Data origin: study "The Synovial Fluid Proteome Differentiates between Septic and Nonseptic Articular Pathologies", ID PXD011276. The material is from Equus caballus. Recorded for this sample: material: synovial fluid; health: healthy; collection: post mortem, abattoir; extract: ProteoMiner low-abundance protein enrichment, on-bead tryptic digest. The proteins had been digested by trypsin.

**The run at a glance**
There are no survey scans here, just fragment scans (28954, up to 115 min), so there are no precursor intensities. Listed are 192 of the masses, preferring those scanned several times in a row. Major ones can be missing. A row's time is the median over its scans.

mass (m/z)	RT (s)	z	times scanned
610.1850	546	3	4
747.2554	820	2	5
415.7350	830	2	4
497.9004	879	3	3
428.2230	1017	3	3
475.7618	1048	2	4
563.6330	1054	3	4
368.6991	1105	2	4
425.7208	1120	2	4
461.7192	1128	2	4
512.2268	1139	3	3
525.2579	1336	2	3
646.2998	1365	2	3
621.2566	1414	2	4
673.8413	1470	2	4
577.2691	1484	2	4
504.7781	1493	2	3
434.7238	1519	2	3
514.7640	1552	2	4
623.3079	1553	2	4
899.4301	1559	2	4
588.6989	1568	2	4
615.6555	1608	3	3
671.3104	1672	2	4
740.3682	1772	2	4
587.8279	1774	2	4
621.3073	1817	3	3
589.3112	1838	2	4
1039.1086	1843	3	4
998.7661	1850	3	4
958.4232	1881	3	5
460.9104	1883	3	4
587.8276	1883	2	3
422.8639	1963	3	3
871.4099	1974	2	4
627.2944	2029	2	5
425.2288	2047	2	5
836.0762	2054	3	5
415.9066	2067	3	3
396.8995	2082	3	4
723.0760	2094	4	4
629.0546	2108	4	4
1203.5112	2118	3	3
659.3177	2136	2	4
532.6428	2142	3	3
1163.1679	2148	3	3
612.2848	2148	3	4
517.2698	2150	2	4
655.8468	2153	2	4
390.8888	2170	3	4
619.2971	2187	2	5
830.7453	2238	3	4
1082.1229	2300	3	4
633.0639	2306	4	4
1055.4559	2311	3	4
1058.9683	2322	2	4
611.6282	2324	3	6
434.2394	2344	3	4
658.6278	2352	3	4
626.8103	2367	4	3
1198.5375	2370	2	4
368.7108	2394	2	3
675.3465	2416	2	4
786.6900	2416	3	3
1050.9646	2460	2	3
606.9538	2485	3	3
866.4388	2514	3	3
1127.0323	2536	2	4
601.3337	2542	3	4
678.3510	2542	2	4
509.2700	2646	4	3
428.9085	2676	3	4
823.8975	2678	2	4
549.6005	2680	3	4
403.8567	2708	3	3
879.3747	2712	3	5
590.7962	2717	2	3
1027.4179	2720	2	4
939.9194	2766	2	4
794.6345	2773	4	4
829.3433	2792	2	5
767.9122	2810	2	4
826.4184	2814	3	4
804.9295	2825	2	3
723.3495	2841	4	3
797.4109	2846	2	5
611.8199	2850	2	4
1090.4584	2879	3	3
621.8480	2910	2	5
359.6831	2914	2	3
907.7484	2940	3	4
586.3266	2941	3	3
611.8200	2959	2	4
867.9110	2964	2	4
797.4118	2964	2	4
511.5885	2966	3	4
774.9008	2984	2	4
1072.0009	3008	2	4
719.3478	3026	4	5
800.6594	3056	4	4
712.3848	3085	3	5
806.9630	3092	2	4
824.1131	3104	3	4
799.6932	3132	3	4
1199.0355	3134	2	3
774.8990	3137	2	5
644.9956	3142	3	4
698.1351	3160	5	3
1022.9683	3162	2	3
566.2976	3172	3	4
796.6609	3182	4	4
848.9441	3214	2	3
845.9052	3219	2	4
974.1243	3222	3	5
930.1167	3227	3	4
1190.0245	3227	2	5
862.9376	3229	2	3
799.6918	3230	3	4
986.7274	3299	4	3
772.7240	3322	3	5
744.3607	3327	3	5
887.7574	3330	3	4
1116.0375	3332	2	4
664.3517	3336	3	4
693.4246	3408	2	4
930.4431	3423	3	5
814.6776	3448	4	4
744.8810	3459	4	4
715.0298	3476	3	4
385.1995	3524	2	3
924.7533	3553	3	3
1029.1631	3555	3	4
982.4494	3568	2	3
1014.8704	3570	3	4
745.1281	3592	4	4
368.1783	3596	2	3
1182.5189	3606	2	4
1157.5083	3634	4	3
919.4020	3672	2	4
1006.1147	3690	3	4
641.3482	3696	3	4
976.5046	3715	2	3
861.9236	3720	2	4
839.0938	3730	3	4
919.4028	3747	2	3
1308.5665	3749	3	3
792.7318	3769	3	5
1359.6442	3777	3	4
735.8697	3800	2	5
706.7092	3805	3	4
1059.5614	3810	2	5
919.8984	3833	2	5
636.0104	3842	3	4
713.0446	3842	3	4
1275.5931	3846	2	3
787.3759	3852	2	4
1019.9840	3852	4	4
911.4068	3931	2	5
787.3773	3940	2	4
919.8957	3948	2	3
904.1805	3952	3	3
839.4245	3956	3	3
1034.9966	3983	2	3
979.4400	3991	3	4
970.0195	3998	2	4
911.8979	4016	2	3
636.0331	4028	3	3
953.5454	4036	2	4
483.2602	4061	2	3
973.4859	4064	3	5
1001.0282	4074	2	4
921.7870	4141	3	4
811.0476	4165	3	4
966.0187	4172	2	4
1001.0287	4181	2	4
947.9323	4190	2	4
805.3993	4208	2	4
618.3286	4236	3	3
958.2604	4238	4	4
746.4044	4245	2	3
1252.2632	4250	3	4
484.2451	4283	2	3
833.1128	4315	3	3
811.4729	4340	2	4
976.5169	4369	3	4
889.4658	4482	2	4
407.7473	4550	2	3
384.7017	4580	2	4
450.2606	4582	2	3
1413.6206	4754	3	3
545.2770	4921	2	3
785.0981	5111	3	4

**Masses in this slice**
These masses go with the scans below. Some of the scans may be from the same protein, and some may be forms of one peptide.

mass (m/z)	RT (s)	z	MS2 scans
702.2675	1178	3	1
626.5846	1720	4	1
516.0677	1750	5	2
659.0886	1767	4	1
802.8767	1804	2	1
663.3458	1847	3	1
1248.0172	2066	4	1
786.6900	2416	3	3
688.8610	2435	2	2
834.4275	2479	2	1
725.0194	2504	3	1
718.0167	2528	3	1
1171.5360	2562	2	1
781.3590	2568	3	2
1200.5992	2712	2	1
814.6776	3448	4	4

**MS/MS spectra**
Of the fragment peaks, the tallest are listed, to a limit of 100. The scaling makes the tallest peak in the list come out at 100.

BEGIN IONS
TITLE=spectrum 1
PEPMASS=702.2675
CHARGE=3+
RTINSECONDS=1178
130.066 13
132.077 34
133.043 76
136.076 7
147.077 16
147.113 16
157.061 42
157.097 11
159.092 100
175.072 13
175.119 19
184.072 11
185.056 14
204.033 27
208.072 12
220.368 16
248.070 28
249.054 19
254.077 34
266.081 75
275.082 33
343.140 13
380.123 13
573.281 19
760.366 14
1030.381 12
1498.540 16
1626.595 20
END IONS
Match: SSWGSHNC[Carbamidomethyl]NHSEDAGVNC[Carbamidomethyl]S [90%]
Protein: Macrophage receptor with collagenous structure (MARCO, A0A3Q2I6Q7)
Assigned peaks:
159.092 → Imm-W
133.043 → Imm-C(cam)
266.081 → y(2)
157.061 → b(2)-H2O
275.082 → int NC[Carbamidomethyl]
248.070 → y(2)-H2O
1626.595 → b(15)
147.077 → a(2)
1498.540 → b(13)
343.140 → b(3)-H2O
175.072 → b(2)
380.123 → y(3)
1030.381 → b(9)
157.097 → int GV

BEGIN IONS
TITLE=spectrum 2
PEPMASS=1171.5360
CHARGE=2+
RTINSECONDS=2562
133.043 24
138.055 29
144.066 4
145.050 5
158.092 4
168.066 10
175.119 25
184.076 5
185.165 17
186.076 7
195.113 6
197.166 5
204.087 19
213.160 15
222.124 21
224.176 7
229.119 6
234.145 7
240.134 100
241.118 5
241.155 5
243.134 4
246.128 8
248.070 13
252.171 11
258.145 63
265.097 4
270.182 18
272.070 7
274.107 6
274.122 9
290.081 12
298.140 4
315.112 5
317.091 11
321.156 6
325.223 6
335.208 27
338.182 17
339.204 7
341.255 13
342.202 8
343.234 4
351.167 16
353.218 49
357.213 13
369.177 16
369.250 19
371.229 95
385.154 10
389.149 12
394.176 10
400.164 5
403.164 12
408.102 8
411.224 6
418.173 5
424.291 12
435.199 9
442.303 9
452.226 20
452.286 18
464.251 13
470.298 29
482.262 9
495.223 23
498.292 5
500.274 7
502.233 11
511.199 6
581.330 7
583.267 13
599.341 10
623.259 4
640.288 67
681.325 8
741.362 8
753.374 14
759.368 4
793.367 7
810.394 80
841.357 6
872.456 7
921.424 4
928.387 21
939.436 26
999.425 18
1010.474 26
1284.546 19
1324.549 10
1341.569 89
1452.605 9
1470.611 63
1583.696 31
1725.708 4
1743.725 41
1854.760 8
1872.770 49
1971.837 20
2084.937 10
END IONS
Match: EKLVEC[Carbamidomethyl]LEGNC[Carbamidomethyl]AEGLGMNYR [99%]
Protein: Prothrombin (F2, F7BFJ1)
Assigned peaks:
240.134 → b(2)-H2O
371.229 → b(3)
1341.569 → y(12)
810.394 → y(7)
640.288 → y(5)
1470.611 → y(13)
258.145 → b(2)
1872.770 → y(16)
353.218 → b(3)-H2O
1743.725 → y(15)
1583.696 → y(14)
470.298 → b(4)
1010.474 → y(9)
939.436 → y(8)
175.119 → y(1)
133.043 → Imm-C(cam)
452.226 → y(3)
1971.837 → y(17)
1284.546 → y(11)
452.286 → b(4)-H2O
185.165 → int LV-CO
338.182 → y(2)
213.160 → int LV
753.374 → y(6)
583.267 → y(4)
341.255 → int KLV
290.081 → int EC[Carbamidomethyl]
389.149 → int VEC[Carbamidomethyl]
403.164 → int EC[Carbamidomethyl]L
502.233 → int LVEC[Carbamidomethyl]
1324.549 → y(12)-NH3
599.341 → b(5)
2084.937 → y(18)
385.154 → int EC[Carbamidomethyl]L-H2O
435.199 → y(3)-NH3
1452.605 → y(13)-H2O
442.303 → a(4)
274.122 → int C[Carbamidomethyl]L
1854.760 → y(16)-H2O
342.202 → int LVE
741.362 → b(6)-H2O
246.128 → int C[Carbamidomethyl]L-CO
272.070 → int EC[Carbamidomethyl]-H2O
793.367 → y(7)-NH3
581.330 → b(5)-H2O
872.456 → b(7)
229.119 → int VE
321.156 → y(2)-NH3
241.118 → b(2)-NH3
343.234 → a(3)
158.092 → y(1)-NH3
243.134 → int LE
1725.708 → y(15)-H2O
759.368 → b(6)
921.424 → y(8)-H2O
623.259 → y(5)-NH3

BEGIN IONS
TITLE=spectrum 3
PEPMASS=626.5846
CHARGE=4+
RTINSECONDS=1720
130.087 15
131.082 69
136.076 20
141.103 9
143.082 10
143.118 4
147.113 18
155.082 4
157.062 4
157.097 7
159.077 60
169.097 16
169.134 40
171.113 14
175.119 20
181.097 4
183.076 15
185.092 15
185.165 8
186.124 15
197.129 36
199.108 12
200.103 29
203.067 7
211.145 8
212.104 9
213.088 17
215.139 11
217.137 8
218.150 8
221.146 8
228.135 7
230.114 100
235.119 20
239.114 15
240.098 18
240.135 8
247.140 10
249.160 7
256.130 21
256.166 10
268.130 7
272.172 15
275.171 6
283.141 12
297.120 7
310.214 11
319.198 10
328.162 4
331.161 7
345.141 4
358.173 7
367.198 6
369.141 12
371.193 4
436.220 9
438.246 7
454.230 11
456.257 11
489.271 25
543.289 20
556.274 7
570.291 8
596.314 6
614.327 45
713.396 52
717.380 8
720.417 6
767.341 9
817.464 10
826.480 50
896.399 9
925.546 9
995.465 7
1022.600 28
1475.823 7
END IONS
Match: SAAQQELDGKPASPTPVIVASHTAK [99%]
Protein: Coatomer subunit beta' (COPB2, A0A3Q2HN97)
Assigned peaks:
230.114 → b(3)
131.082 → a(2)
159.077 → b(2)
713.396 → y(7)
826.480 → y(8)
614.327 → y(6)
169.134 → int PV-CO
197.129 → int PV
200.103 → int AQ
1022.600 → y(10)
256.130 → int PAS
543.289 → y(5)
147.113 → y(1)
169.097 → int PA
186.124 → int GK
239.114 → int HT
185.092 → int SP
130.087 → y(1)-NH3
171.113 → int VA
199.108 → int PT
454.230 → int PASPT
456.257 → y(4)
310.214 → int PVI
319.198 → y(3)
143.082 → int AA
212.104 → b(3)-H2O
141.103 → int PA-CO
925.546 → y(9)
218.150 → y(2)
157.097 → int SP-CO
358.173 → b(4)
438.246 → y(4)-H2O
1475.823 → y(15)
596.314 → y(6)-H2O
328.162 → int AQQ
181.097 → int PT-H2O
143.118 → int VA-CO
371.193 → int QEL

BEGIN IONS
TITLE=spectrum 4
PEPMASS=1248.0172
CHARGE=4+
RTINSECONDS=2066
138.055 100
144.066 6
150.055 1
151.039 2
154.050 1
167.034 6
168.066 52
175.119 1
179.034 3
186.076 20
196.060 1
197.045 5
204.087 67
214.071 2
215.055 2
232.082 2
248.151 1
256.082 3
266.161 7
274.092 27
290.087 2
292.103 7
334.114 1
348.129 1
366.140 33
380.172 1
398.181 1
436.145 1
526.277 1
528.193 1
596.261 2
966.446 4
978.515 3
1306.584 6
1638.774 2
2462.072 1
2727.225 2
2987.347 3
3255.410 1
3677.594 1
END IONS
Match: no reliable match

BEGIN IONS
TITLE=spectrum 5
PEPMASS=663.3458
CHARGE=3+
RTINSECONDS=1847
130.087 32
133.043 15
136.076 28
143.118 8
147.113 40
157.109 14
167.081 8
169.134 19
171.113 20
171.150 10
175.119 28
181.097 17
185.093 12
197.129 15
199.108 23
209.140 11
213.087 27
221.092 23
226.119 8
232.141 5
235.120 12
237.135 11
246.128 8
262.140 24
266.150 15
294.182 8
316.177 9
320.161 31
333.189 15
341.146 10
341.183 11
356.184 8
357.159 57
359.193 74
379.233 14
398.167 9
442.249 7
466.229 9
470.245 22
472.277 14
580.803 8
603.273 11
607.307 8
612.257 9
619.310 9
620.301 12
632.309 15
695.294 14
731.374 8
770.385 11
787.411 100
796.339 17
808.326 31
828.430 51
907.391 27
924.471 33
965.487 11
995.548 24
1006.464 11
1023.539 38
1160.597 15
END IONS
Match: RPIAFSDHVHPVC[Carbamidomethyl]LPDK [99%]
Protein: Prothrombin (F2, F7BFJ1)
Assigned peaks:
787.411 → b(7)
359.193 → y(3)
357.159 → int PVC[Carbamidomethyl]
828.430 → y(7)
147.113 → y(1)
1023.539 → b(9)
924.471 → b(8)
130.087 → y(1)-NH3
175.119 → b(3)-H2O 2+
213.087 → int PD
995.548 → a(9)
262.140 → y(2)
470.245 → int PVC[Carbamidomethyl]L
169.134 → int PV-CO
133.043 → Imm-C(cam)
632.309 → y(5)
197.129 → int PV
1160.597 → b(10)
472.277 → y(4)
185.093 → int PD-CO
235.120 → int HP
341.183 → y(3)-H2O
965.487 → y(8)
770.385 → b(7)-NH3
237.135 → b(2)-NH3
731.374 → y(6)
580.803 → b(10) 2+

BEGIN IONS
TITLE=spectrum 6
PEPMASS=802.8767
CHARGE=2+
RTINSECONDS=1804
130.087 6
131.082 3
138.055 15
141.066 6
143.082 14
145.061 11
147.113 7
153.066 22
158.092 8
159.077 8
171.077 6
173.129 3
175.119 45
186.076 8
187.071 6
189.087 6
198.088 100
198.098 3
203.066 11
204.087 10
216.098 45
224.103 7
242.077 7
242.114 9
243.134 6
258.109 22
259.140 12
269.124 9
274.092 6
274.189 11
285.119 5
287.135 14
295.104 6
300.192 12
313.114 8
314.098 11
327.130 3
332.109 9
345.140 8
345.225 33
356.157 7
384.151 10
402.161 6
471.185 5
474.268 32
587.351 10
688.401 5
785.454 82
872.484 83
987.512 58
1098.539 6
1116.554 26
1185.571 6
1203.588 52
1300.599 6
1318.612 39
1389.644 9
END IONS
Match: GSAADSEDSPTIEAVR [99%]
Protein: Delta-aminolevulinic acid dehydratase (ALAD, A0A9L0RDT1)
Assigned peaks:
198.088 → b(3)-H2O
872.484 → y(8)
785.454 → y(7)
987.512 → y(9)
1203.588 → y(11)
216.098 → b(3)
175.119 → y(1)
1318.612 → y(12)
345.225 → y(3)
474.268 → y(4)
1116.554 → y(10)
258.109 → int AAD
143.082 → int AA
287.135 → b(4)
259.140 → a(4)
145.061 → b(2)
203.066 → int DS
314.098 → int DSE-H2O
274.189 → y(2)
384.151 → b(5)-H2O
587.351 → y(5)
1389.644 → y(13)
332.109 → int DSE
269.124 → b(4)-H2O
158.092 → y(1)-NH3
345.140 → int SAAD
159.077 → int SA
1185.571 → y(11)-H2O
187.071 → int AD
1098.539 → y(10)-H2O
141.066 → int SA-H2O
1300.599 → y(12)-H2O
402.161 → b(5)
243.134 → int IE
688.401 → y(6)
471.185 → b(6)-H2O
131.082 → int SA-CO

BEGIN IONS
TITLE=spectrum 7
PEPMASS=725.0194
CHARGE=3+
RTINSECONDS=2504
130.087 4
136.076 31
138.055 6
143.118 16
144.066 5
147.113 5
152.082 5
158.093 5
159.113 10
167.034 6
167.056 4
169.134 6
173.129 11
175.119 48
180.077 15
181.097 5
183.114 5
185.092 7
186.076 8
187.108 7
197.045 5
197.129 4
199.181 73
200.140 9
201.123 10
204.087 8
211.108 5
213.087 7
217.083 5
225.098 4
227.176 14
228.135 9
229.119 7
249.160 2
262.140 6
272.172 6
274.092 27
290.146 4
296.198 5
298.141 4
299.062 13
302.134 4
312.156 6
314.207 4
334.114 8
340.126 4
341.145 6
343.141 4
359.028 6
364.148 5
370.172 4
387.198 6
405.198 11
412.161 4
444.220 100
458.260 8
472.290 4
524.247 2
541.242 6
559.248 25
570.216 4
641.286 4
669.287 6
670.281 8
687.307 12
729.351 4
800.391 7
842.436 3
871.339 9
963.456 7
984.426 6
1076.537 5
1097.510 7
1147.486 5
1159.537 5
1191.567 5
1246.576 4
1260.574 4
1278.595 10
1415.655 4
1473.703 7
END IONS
Match: no confident match

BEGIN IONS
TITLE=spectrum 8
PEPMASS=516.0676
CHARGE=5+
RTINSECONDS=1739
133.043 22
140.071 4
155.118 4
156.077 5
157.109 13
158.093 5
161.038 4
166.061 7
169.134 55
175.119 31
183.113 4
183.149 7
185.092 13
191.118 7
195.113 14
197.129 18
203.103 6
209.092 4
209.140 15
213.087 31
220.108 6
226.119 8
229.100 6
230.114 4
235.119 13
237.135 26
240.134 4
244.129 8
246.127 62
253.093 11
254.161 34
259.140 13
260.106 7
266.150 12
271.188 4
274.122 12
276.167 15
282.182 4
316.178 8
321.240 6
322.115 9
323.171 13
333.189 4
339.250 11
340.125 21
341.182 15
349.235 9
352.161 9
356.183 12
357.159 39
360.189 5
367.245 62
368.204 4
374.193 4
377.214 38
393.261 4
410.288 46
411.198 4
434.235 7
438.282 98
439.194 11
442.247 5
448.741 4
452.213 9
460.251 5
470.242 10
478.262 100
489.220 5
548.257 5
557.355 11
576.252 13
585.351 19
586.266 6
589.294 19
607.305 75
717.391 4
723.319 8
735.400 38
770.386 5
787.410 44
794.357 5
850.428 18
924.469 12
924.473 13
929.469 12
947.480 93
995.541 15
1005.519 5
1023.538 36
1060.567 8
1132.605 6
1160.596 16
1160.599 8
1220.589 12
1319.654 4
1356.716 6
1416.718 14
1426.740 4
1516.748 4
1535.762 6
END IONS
Compared with scan 5, the neutral mass is about 588.29 Da heavier. Shared peaks include scan 5's b(7), b(8), b(9) and b(10). Shifted by that mass: that scan's y(1) to 735.400 (y(6) here), y(2) to 850.428 (y(7) here), y(3) to 947.480 (y(8) here), y(4) to 1060.567 (y(9) here), y(5) to 1220.589 (y(10) here).
Match: RPIAFSDHVHPVC[Carbamidomethyl]LPDKETTTR [99%]
Protein: Prothrombin (F2, F7BFJ1)
Assigned peaks:
478.262 → y(4)
438.282 → b(4)
947.480 → y(8)
607.305 → y(5)
367.245 → b(3)
246.127 → int C[Carbamidomethyl]L-CO
169.134 → int PV-CO
410.288 → a(4)
787.410 → b(7)
357.159 → int PVC[Carbamidomethyl]
735.400 → y(6)
377.214 → y(3)
1023.538 → b(9)
254.161 → b(2)
213.087 → int PD
175.119 → y(1)
237.135 → b(2)-NH3
133.043 → Imm-C(cam)
340.125 → int SDH
585.351 → b(5)
589.294 → y(5)-H2O
850.428 → y(7)
197.129 → int PV
1160.596 → b(10)
341.182 → int PDK
276.167 → y(2)
995.541 → a(9)
1416.718 → y(12)
235.119 → int HP
185.092 → int PD-CO
157.109 → y(1)-H2O
259.140 → y(2)-NH3
924.469 → b(8)
274.122 → int C[Carbamidomethyl]L
929.469 → y(8)-H2O
1220.589 → y(10)
439.194 → int SDHV
339.250 → a(3)
557.355 → a(5)
253.093 → int DH
470.242 → int PVC[Carbamidomethyl]L
349.235 → b(3)-H2O
352.161 → int DHV
322.115 → int SDH-H2O
244.129 → int DK
1060.567 → y(9)
260.106 → int VC[Carbamidomethyl]
203.103 → int TT
1535.762 → y(13)-H2O
1132.605 → a(10)
1356.716 → b(12)
158.093 → y(1)-NH3
1005.519 → b(9)-H2O
360.189 → y(3)-NH3
770.386 → b(7)-NH3
460.251 → y(4)-H2O
489.220 → int DHVH
368.204 → y(6) 2+
374.193 → int HVH
1319.654 → y(11)
717.391 → y(6)-H2O
282.182 → int PIA
1516.748 → b(13)

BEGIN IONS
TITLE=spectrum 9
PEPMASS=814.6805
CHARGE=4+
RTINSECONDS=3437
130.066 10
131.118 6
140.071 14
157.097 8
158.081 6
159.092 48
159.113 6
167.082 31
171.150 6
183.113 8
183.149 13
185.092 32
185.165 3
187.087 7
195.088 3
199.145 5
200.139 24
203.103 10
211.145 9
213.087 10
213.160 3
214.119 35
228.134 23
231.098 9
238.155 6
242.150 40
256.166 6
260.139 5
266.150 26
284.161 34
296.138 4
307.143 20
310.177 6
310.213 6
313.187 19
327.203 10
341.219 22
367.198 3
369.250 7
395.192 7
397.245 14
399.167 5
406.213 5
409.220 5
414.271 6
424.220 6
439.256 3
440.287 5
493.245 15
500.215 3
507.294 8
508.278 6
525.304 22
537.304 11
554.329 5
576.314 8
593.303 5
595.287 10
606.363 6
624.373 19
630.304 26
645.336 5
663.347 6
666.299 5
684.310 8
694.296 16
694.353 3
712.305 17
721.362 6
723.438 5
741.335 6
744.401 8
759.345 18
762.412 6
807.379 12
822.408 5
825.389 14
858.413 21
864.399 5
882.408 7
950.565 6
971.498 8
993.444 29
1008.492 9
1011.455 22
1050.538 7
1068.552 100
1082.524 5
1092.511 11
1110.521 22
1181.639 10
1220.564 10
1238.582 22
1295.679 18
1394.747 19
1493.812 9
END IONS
Match: ETWTGHIGEVQPSVLQVVNLPIVEHSVC[Carbamidomethyl]K [99%]
Protein: Prothrombin (F2, F7BFJ1)
Assigned peaks:
1068.552 → y(9)
159.092 → Imm-W
242.150 → int LQ
214.119 → int VN
284.161 → int PSV
185.092 → int PS
167.082 → int PS-H2O
993.444 → b(9)-H2O
266.150 → int PSV-H2O
630.304 → y(5)
200.139 → int VQ-CO
228.134 → int VQ
1011.455 → b(9)
1238.582 → b(11)
341.219 → int VLQ
1110.521 → b(10)
525.304 → int PSVLQ
858.413 → y(7)
307.143 → y(2)
1394.747 → y(12)
313.187 → int VVN
624.373 → int PSVLQV
759.345 → y(6)
1295.679 → y(11)
712.305 → b(6)
694.296 → b(6)-H2O
493.245 → y(4)
397.245 → int PSVL
825.389 → b(7)
183.149 → int LP-CO
807.379 → b(7)-H2O
1092.511 → b(10)-H2O
213.087 → b(2)-H2O
203.103 → a(2)
1181.639 → y(10)
1220.564 → b(11)-H2O
327.203 → int QVV
1493.812 → y(13)
211.145 → int LP
231.098 → b(2)
157.097 → int PS-CO
684.310 → a(6)
971.498 → y(8)
576.314 → int PIVEH
882.408 → b(8)
1050.538 → y(9)-H2O
663.347 → int PIVEHS
171.150 → int VV-CO
310.213 → int PIV
741.335 → y(6)-H2O
1082.524 → a(10)
864.399 → b(8)-H2O
199.145 → int VV
406.213 → y(3)
440.287 → int VLQV
409.220 → int TGHI
399.167 → b(3)-H2O
500.215 → b(4)-H2O
195.088 → int GH
213.160 → int VL
439.256 → int PIVE
185.165 → int VL-CO

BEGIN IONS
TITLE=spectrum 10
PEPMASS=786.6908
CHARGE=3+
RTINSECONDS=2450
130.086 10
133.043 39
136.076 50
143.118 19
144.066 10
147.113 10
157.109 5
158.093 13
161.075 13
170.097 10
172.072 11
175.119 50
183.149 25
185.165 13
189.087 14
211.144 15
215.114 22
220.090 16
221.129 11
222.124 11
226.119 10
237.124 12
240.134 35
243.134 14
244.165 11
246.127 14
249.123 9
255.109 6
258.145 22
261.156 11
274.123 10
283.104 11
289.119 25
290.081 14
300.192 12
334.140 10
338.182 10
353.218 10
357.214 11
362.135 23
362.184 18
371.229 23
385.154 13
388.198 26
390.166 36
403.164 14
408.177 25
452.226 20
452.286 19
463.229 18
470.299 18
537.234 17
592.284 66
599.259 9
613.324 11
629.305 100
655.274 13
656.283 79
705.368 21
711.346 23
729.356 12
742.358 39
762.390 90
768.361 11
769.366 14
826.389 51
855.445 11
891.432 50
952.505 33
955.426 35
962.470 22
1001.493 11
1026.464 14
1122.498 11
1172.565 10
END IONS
Relative to scan 2, this peptide measures about 15.99 Da heavier. The peaks in common include that scan's b(2), b(3), b(4), y(1), y(2) and y(3). Moved by the same mass: scan 2's y(4) to 599.259, y(5) to 656.283, y(6) to 769.366, y(7) to 826.389, y(8) to 955.426.
Match: EKLVEC[Carbamidomethyl]LEGNC[Carbamidomethyl]AEGLGM[Oxidation]NYR [99%]
Protein: Prothrombin (F2, F7BFJ1)
Assigned peaks:
762.390 → y(7)-CH4SO
656.283 → y(5)
592.284 → y(5)-CH4SO
826.389 → y(7)
891.432 → y(8)-CH4SO
175.119 → y(1)
136.076 → Imm-Y
133.043 → Imm-C(cam)
955.426 → y(8)
240.134 → b(2)-H2O
371.229 → b(3)
962.470 → y(9)-CH4SO
258.145 → b(2)
705.368 → y(6)-CH4SO
452.226 → y(3)
452.286 → b(4)-H2O
470.299 → b(4)
769.366 → y(6)
1026.464 → y(9)
403.164 → int EC[Carbamidomethyl]L
385.154 → int EC[Carbamidomethyl]L-H2O
158.093 → y(1)-NH3
1001.493 → b(8)
1122.498 → y(10)-CH4SO
353.218 → b(3)-H2O
338.182 → y(2)
1172.565 → b(10)
599.259 → y(4)
157.109 → y(1)-H2O

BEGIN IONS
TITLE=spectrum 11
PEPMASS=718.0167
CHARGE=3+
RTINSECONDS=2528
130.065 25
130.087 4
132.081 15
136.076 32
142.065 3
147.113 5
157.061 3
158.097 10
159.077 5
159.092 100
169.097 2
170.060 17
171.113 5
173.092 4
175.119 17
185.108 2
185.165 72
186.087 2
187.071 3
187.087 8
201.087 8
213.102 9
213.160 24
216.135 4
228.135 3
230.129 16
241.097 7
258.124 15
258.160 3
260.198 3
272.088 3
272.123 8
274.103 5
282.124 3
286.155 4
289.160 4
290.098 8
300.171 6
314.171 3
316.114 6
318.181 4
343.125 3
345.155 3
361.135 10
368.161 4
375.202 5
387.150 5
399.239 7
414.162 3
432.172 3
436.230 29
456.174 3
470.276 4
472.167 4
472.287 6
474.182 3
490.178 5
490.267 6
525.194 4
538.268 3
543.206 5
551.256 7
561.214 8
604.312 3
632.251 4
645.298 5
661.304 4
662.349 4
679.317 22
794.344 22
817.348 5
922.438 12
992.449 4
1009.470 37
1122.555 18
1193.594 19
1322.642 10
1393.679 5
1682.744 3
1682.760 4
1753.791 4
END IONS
Match: LVWASSDAEALSKDQDFNR [99%]
Protein: Prothrombin (F2, F7BFJ1)
Assigned peaks:
159.092 → Imm-W
185.165 → a(2)
1009.470 → y(8)
436.230 → y(3)
213.160 → b(2)
794.344 → y(6)
679.317 → y(5)
1193.594 → y(10)
1122.555 → y(9)
175.119 → y(1)
230.129 → int WA-CO
258.124 → int WA
922.438 → y(7)
361.135 → int ASSD
1322.642 → y(11)
290.098 → int SSD
272.123 → int AEA
201.087 → int AE
551.256 → y(4)
399.239 → b(3)
316.114 → int DAE
387.150 → int DAEA
1393.679 → y(12)
274.103 → int SDA
159.077 → int AS
216.135 → int SK
1682.760 → y(15)
286.155 → int VW
661.304 → y(5)-H2O
289.160 → y(2)
173.092 → int AE-CO
1753.791 → y(16)
470.276 → b(4)
992.449 → y(8)-NH3
345.155 → int WAS
272.088 → int SSD-H2O
314.171 → int EAL
187.071 → int DA
258.160 → int VW-CO

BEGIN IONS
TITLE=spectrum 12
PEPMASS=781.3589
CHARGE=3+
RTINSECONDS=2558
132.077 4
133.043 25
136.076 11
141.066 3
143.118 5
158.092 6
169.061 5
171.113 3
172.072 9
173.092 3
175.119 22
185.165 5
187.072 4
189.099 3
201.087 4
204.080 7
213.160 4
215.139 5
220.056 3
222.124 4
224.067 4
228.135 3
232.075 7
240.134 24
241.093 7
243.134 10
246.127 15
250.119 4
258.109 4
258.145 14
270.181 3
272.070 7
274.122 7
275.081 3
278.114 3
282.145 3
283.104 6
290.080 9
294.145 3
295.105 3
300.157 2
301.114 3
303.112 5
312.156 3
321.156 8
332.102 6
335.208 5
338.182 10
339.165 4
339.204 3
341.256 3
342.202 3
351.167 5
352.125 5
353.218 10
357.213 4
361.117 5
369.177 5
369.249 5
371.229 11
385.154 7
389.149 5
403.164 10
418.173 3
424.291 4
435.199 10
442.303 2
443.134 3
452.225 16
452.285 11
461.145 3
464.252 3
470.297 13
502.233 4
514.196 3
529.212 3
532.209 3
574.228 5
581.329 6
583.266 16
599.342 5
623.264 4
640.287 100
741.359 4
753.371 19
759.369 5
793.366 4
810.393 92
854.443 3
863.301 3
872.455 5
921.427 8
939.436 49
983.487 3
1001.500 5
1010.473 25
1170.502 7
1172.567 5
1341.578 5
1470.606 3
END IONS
The same neutral mass as scan 2, in a different charge state and at about the same time. The peaks in common include scan 2's y(4), y(5), y(6), y(7), y(8), y(9), y(12) and y(13).
Match: EKLVEC[Carbamidomethyl]LEGNC[Carbamidomethyl]AEGLGMNYR [99%]
Protein: Prothrombin (F2, F7BFJ1)
Assigned peaks:
640.287 → y(5)
810.393 → y(7)
939.436 → y(8)
133.043 → Imm-C(cam)
1010.473 → y(9)
240.134 → b(2)-H2O
175.119 → y(1)
753.371 → y(6)
452.225 → y(3)
583.266 → y(4)
246.127 → int C[Carbamidomethyl]L-CO
258.145 → b(2)
470.297 → b(4)
371.229 → b(3)
136.076 → Imm-Y
452.285 → b(4)-H2O
403.164 → int EC[Carbamidomethyl]L
353.218 → b(3)-H2O
435.199 → y(3)-NH3
338.182 → y(2)
243.134 → int LE
290.080 → int EC[Carbamidomethyl]
172.072 → int GN
921.427 → y(8)-H2O
321.156 → y(2)-NH3
385.154 → int EC[Carbamidomethyl]L-H2O
272.070 → int EC[Carbamidomethyl]-H2O
274.122 → int C[Carbamidomethyl]L
1170.502 → y(10)
232.075 → int C[Carbamidomethyl]A
204.080 → int C[Carbamidomethyl]A-CO
581.329 → b(5)-H2O
158.092 → y(1)-NH3
332.102 → int GNC[Carbamidomethyl]
283.104 → int EGN-H2O
599.342 → b(5)
185.165 → int LV-CO
143.118 → int GL-CO
872.455 → b(7)
1001.500 → b(8)
759.369 → b(6)
1172.567 → b(10)
303.112 → int GMN
361.117 → int C[Carbamidomethyl]AE
169.061 → int EG-H2O
1341.578 → y(12)
389.149 → int VEC[Carbamidomethyl]
215.139 → int LE-CO
258.109 → int AEG
623.264 → y(5)-NH3
250.119 → int NY-CO
741.359 → b(6)-H2O
201.087 → int AE
502.233 → int LVEC[Carbamidomethyl]
187.072 → int EG
213.160 → int LV
793.366 → y(7)-NH3
173.092 → int AE-CO
228.135 → int GLG
854.443 → b(7)-H2O
275.081 → int NC[Carbamidomethyl]
983.487 → b(8)-H2O
301.114 → int EGN
532.209 → int EC[Carbamidomethyl]LE
341.256 → int KLV
1470.606 → y(13)
282.145 → int LEG-H2O
461.145 → int EGNC[Carbamidomethyl]
171.113 → int GL
278.114 → int NY
342.202 → int LVE
300.157 → int LEG
442.303 → a(4)

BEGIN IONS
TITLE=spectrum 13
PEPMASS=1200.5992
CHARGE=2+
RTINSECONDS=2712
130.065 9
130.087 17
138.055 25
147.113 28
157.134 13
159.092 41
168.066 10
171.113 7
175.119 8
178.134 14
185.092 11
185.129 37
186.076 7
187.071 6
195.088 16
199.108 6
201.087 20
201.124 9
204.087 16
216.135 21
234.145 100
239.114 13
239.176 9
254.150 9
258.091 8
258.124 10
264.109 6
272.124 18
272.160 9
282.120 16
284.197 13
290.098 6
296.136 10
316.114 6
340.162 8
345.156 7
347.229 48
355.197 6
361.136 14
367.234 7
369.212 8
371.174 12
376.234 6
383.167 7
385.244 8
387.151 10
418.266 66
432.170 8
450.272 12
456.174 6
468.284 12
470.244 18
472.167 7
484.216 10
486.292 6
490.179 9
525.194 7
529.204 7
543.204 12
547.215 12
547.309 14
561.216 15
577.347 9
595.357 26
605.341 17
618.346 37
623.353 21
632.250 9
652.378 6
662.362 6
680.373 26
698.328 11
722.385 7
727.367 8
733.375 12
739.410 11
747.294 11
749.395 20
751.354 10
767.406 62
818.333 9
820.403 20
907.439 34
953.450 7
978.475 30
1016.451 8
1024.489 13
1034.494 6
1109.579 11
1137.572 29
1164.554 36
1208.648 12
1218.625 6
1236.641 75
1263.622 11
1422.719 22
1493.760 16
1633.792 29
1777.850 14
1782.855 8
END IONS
Match: LAVTTHGSPC[Carbamidomethyl]LVWASSDAEALSK [99%]
Protein: Prothrombin (F2, F7BFJ1)
Assigned peaks:
234.145 → y(2)
1236.641 → b(12)
418.266 → y(4)
767.406 → b(8)
347.229 → y(3)
159.092 → Imm-W
618.346 → y(6)
185.129 → b(2)
1164.554 → y(11)
907.439 → y(9)
978.475 → y(10)
1137.572 → b(11)
1633.792 → y(15)
147.113 → y(1)
680.373 → b(7)
595.357 → a(6)
1422.719 → b(13)
623.353 → b(6)
216.135 → y(2)-H2O
749.395 → b(8)-H2O
201.087 → int AE
820.403 → y(8)
470.244 → int PC[Carbamidomethyl]LV
272.124 → int AEA
130.087 → y(1)-NH3
605.341 → b(6)-H2O
282.120 → int HGS
1493.760 → b(14)
195.088 → int HG
1777.850 → y(17)
547.309 → y(5)
361.136 → int ASSD
1024.489 → b(10)
157.134 → a(2)
284.197 → b(3)
239.114 → int TH
468.284 → b(5)-H2O
371.174 → int PC[Carbamidomethyl]L
733.375 → y(7)
1208.648 → a(12)
1109.579 → a(11)
185.092 → int SP
739.410 → a(8)
1263.622 → y(12)
296.136 → int THG
258.124 → int WA
387.151 → int DAEA
201.124 → int VT
272.160 → int AVT
254.150 → int AVT-H2O
385.244 → b(4)
258.091 → int PC[Carbamidomethyl]
1782.855 → b(17)
340.162 → int TTH
345.156 → int WAS
367.234 → b(4)-H2O
171.113 → int AV
383.167 → int THGS
290.098 → int SSD
652.378 → a(7)
187.071 → int DA
264.109 → int HGS-H2O
662.362 → b(7)-H2O
486.292 → b(5)
316.114 → int DAE
1218.625 → b(12)-H2O

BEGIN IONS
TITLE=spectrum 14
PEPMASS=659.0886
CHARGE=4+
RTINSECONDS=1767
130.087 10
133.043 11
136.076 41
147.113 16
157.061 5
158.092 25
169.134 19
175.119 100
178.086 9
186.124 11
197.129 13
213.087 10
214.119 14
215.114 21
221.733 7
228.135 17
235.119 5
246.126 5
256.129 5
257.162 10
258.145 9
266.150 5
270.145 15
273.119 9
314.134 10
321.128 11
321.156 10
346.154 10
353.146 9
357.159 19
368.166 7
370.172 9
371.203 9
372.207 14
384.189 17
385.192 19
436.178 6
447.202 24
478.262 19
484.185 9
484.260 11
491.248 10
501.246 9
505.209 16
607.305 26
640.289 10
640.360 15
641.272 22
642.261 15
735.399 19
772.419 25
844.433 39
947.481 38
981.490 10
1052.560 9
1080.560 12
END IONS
Match: [Carbamidomethyl]-RPIAFSDHVHPVC[Carbamidomethyl]LPDKETTTR [35%]
Protein: Prothrombin (F2, F7BFJ1), if the peptide is right
Assigned peaks:
175.119 → y(1)
844.433 → b(7)
947.481 → y(8)
607.305 → y(5)
158.092 → y(1)-NH3
478.262 → y(4)
357.159 → int PVC[Carbamidomethyl]
735.399 → y(6)
1080.560 → b(9)
133.043 → Imm-C(cam)
981.490 → b(8)
491.248 → b(8) 2+
1052.560 → a(9)

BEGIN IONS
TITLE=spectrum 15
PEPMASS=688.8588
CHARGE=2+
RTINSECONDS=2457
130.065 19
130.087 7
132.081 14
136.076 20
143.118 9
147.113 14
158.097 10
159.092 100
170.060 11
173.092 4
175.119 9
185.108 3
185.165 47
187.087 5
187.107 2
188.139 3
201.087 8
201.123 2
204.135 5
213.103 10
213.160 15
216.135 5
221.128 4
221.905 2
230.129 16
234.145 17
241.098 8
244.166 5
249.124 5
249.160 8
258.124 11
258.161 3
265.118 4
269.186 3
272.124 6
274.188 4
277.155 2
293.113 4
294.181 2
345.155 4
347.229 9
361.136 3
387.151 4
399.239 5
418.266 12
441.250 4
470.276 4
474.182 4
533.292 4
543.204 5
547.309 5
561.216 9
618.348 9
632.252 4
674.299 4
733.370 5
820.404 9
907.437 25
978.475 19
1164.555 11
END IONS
Compared with scan 11, the neutral mass is about 775.33 Da lighter. Shared peaks include that scan's b(2), b(3) and b(4). Shifted by that mass: that scan's y(7) to 147.113 (y(1) here), y(8) to 234.145 (y(2) here), y(9) to 347.229 (y(3) here), y(10) to 418.266 (y(4) here), y(11) to 547.309 (y(5) here).
Match: LVWASSDAEALSK [99%]
Protein: Prothrombin (F2, F7BFJ1)
Assigned peaks:
159.092 → Imm-W
185.165 → a(2)
907.437 → y(9)
978.475 → y(10)
234.145 → y(2)
230.129 → int WA-CO
213.160 → b(2)
147.113 → y(1)
418.266 → y(4)
258.124 → int WA
1164.555 → y(11)
347.229 → y(3)
820.404 → y(8)
618.348 → y(6)
201.087 → int AE
130.087 → y(1)-NH3
272.124 → int AEA
399.239 → b(3)
733.370 → y(7)
547.309 → y(5)
216.135 → y(2)-H2O
470.276 → b(4)
387.151 → int DAEA
345.155 → int WAS
173.092 → int AE-CO
361.136 → int ASSD
201.123 → int LS

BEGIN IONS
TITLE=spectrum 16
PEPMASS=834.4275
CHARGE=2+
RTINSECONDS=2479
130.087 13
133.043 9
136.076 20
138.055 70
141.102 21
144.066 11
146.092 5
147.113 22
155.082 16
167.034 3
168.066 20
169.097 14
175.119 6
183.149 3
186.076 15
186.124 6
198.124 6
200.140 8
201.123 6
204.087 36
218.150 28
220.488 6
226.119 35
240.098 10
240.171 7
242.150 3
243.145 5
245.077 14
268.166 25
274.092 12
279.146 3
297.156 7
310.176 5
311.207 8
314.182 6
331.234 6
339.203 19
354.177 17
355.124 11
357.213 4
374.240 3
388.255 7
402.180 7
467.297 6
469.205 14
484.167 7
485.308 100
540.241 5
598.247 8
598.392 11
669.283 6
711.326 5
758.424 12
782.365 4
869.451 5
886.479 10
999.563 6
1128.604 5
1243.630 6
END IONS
Match: APQQDEIQC[Carbamidomethyl]LPGLAK [99%]
Protein: Carboxypeptidase (CTSA, F6QJ78)
Assigned peaks:
485.308 → y(5)
218.150 → y(2)
268.166 → int LPG
147.113 → y(1)
141.102 → a(2)
339.203 → int PGLA
354.177 → int PQQ
169.097 → b(2)
469.205 → int PQQD
130.087 → y(1)-NH3
758.424 → y(7)
598.392 → y(6)
886.479 → y(8)
133.043 → Imm-C(cam)
598.247 → int PQQDE
200.140 → y(2)-H2O
388.255 → y(4)
402.180 → int IQC[Carbamidomethyl]
297.156 → b(3)
669.283 → b(6)
331.234 → y(3)
999.563 → y(9)
1243.630 → y(11)
201.123 → y(2)-NH3
540.241 → b(5)
869.451 → y(8)-NH3
711.326 → int PQQDEI
1128.604 → y(10)
782.365 → b(7)
279.146 → b(3)-H2O
242.150 → int GLA

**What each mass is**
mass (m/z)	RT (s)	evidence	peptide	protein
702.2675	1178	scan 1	SSWGSHNC[Carbamidomethyl]NHSEDAGVNC[Carbamidomethyl]S	MARCO
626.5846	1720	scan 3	SAAQQELDGKPASPTPVIVASHTAK	COPB2
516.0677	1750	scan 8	RPIAFSDHVHPVC[Carbamidomethyl]LPDKETTTR	Prothrombin (F7BFJ1)
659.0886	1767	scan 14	[Carbamidomethyl]-RPIAFSDHVHPVC[Carbamidomethyl]LPDKETTTR (only a guess)	Prothrombin (F7BFJ1), if the peptide is right
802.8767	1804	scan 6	GSAADSEDSPTIEAVR	ALAD
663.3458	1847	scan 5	RPIAFSDHVHPVC[Carbamidomethyl]LPDK	Prothrombin (F7BFJ1)
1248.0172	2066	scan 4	unknown	-
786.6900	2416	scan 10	EKLVEC[Carbamidomethyl]LEGNC[Carbamidomethyl]AEGLGM[Oxidation]NYR	Prothrombin (F7BFJ1)
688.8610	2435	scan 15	LVWASSDAEALSK	Prothrombin (F7BFJ1)
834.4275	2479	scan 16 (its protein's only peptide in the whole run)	APQQDEIQC[Carbamidomethyl]LPGLAK	CTSA (rests on one peptide)
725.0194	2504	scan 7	unknown	-
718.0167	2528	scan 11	LVWASSDAEALSKDQDFNR	Prothrombin (F7BFJ1)
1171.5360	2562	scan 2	EKLVEC[Carbamidomethyl]LEGNC[Carbamidomethyl]AEGLGMNYR	Prothrombin (F7BFJ1)
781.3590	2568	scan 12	EKLVEC[Carbamidomethyl]LEGNC[Carbamidomethyl]AEGLGMNYR	Prothrombin (F7BFJ1)
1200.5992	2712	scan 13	LAVTTHGSPC[Carbamidomethyl]LVWASSDAEALSK	Prothrombin (F7BFJ1)
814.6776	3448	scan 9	ETWTGHIGEVQPSVLQVVNLPIVEHSVC[Carbamidomethyl]K	Prothrombin (F7BFJ1)

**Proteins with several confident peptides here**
- Scans 2, 5, 8, 9, 10, 11, 12, 13 and 15: 7 peptides of Prothrombin (F2, F7BFJ1). These scans cover residues 99-118, 225-253, 470-491 and 509-537 of its 622 residues. Scan 14 may belong here too.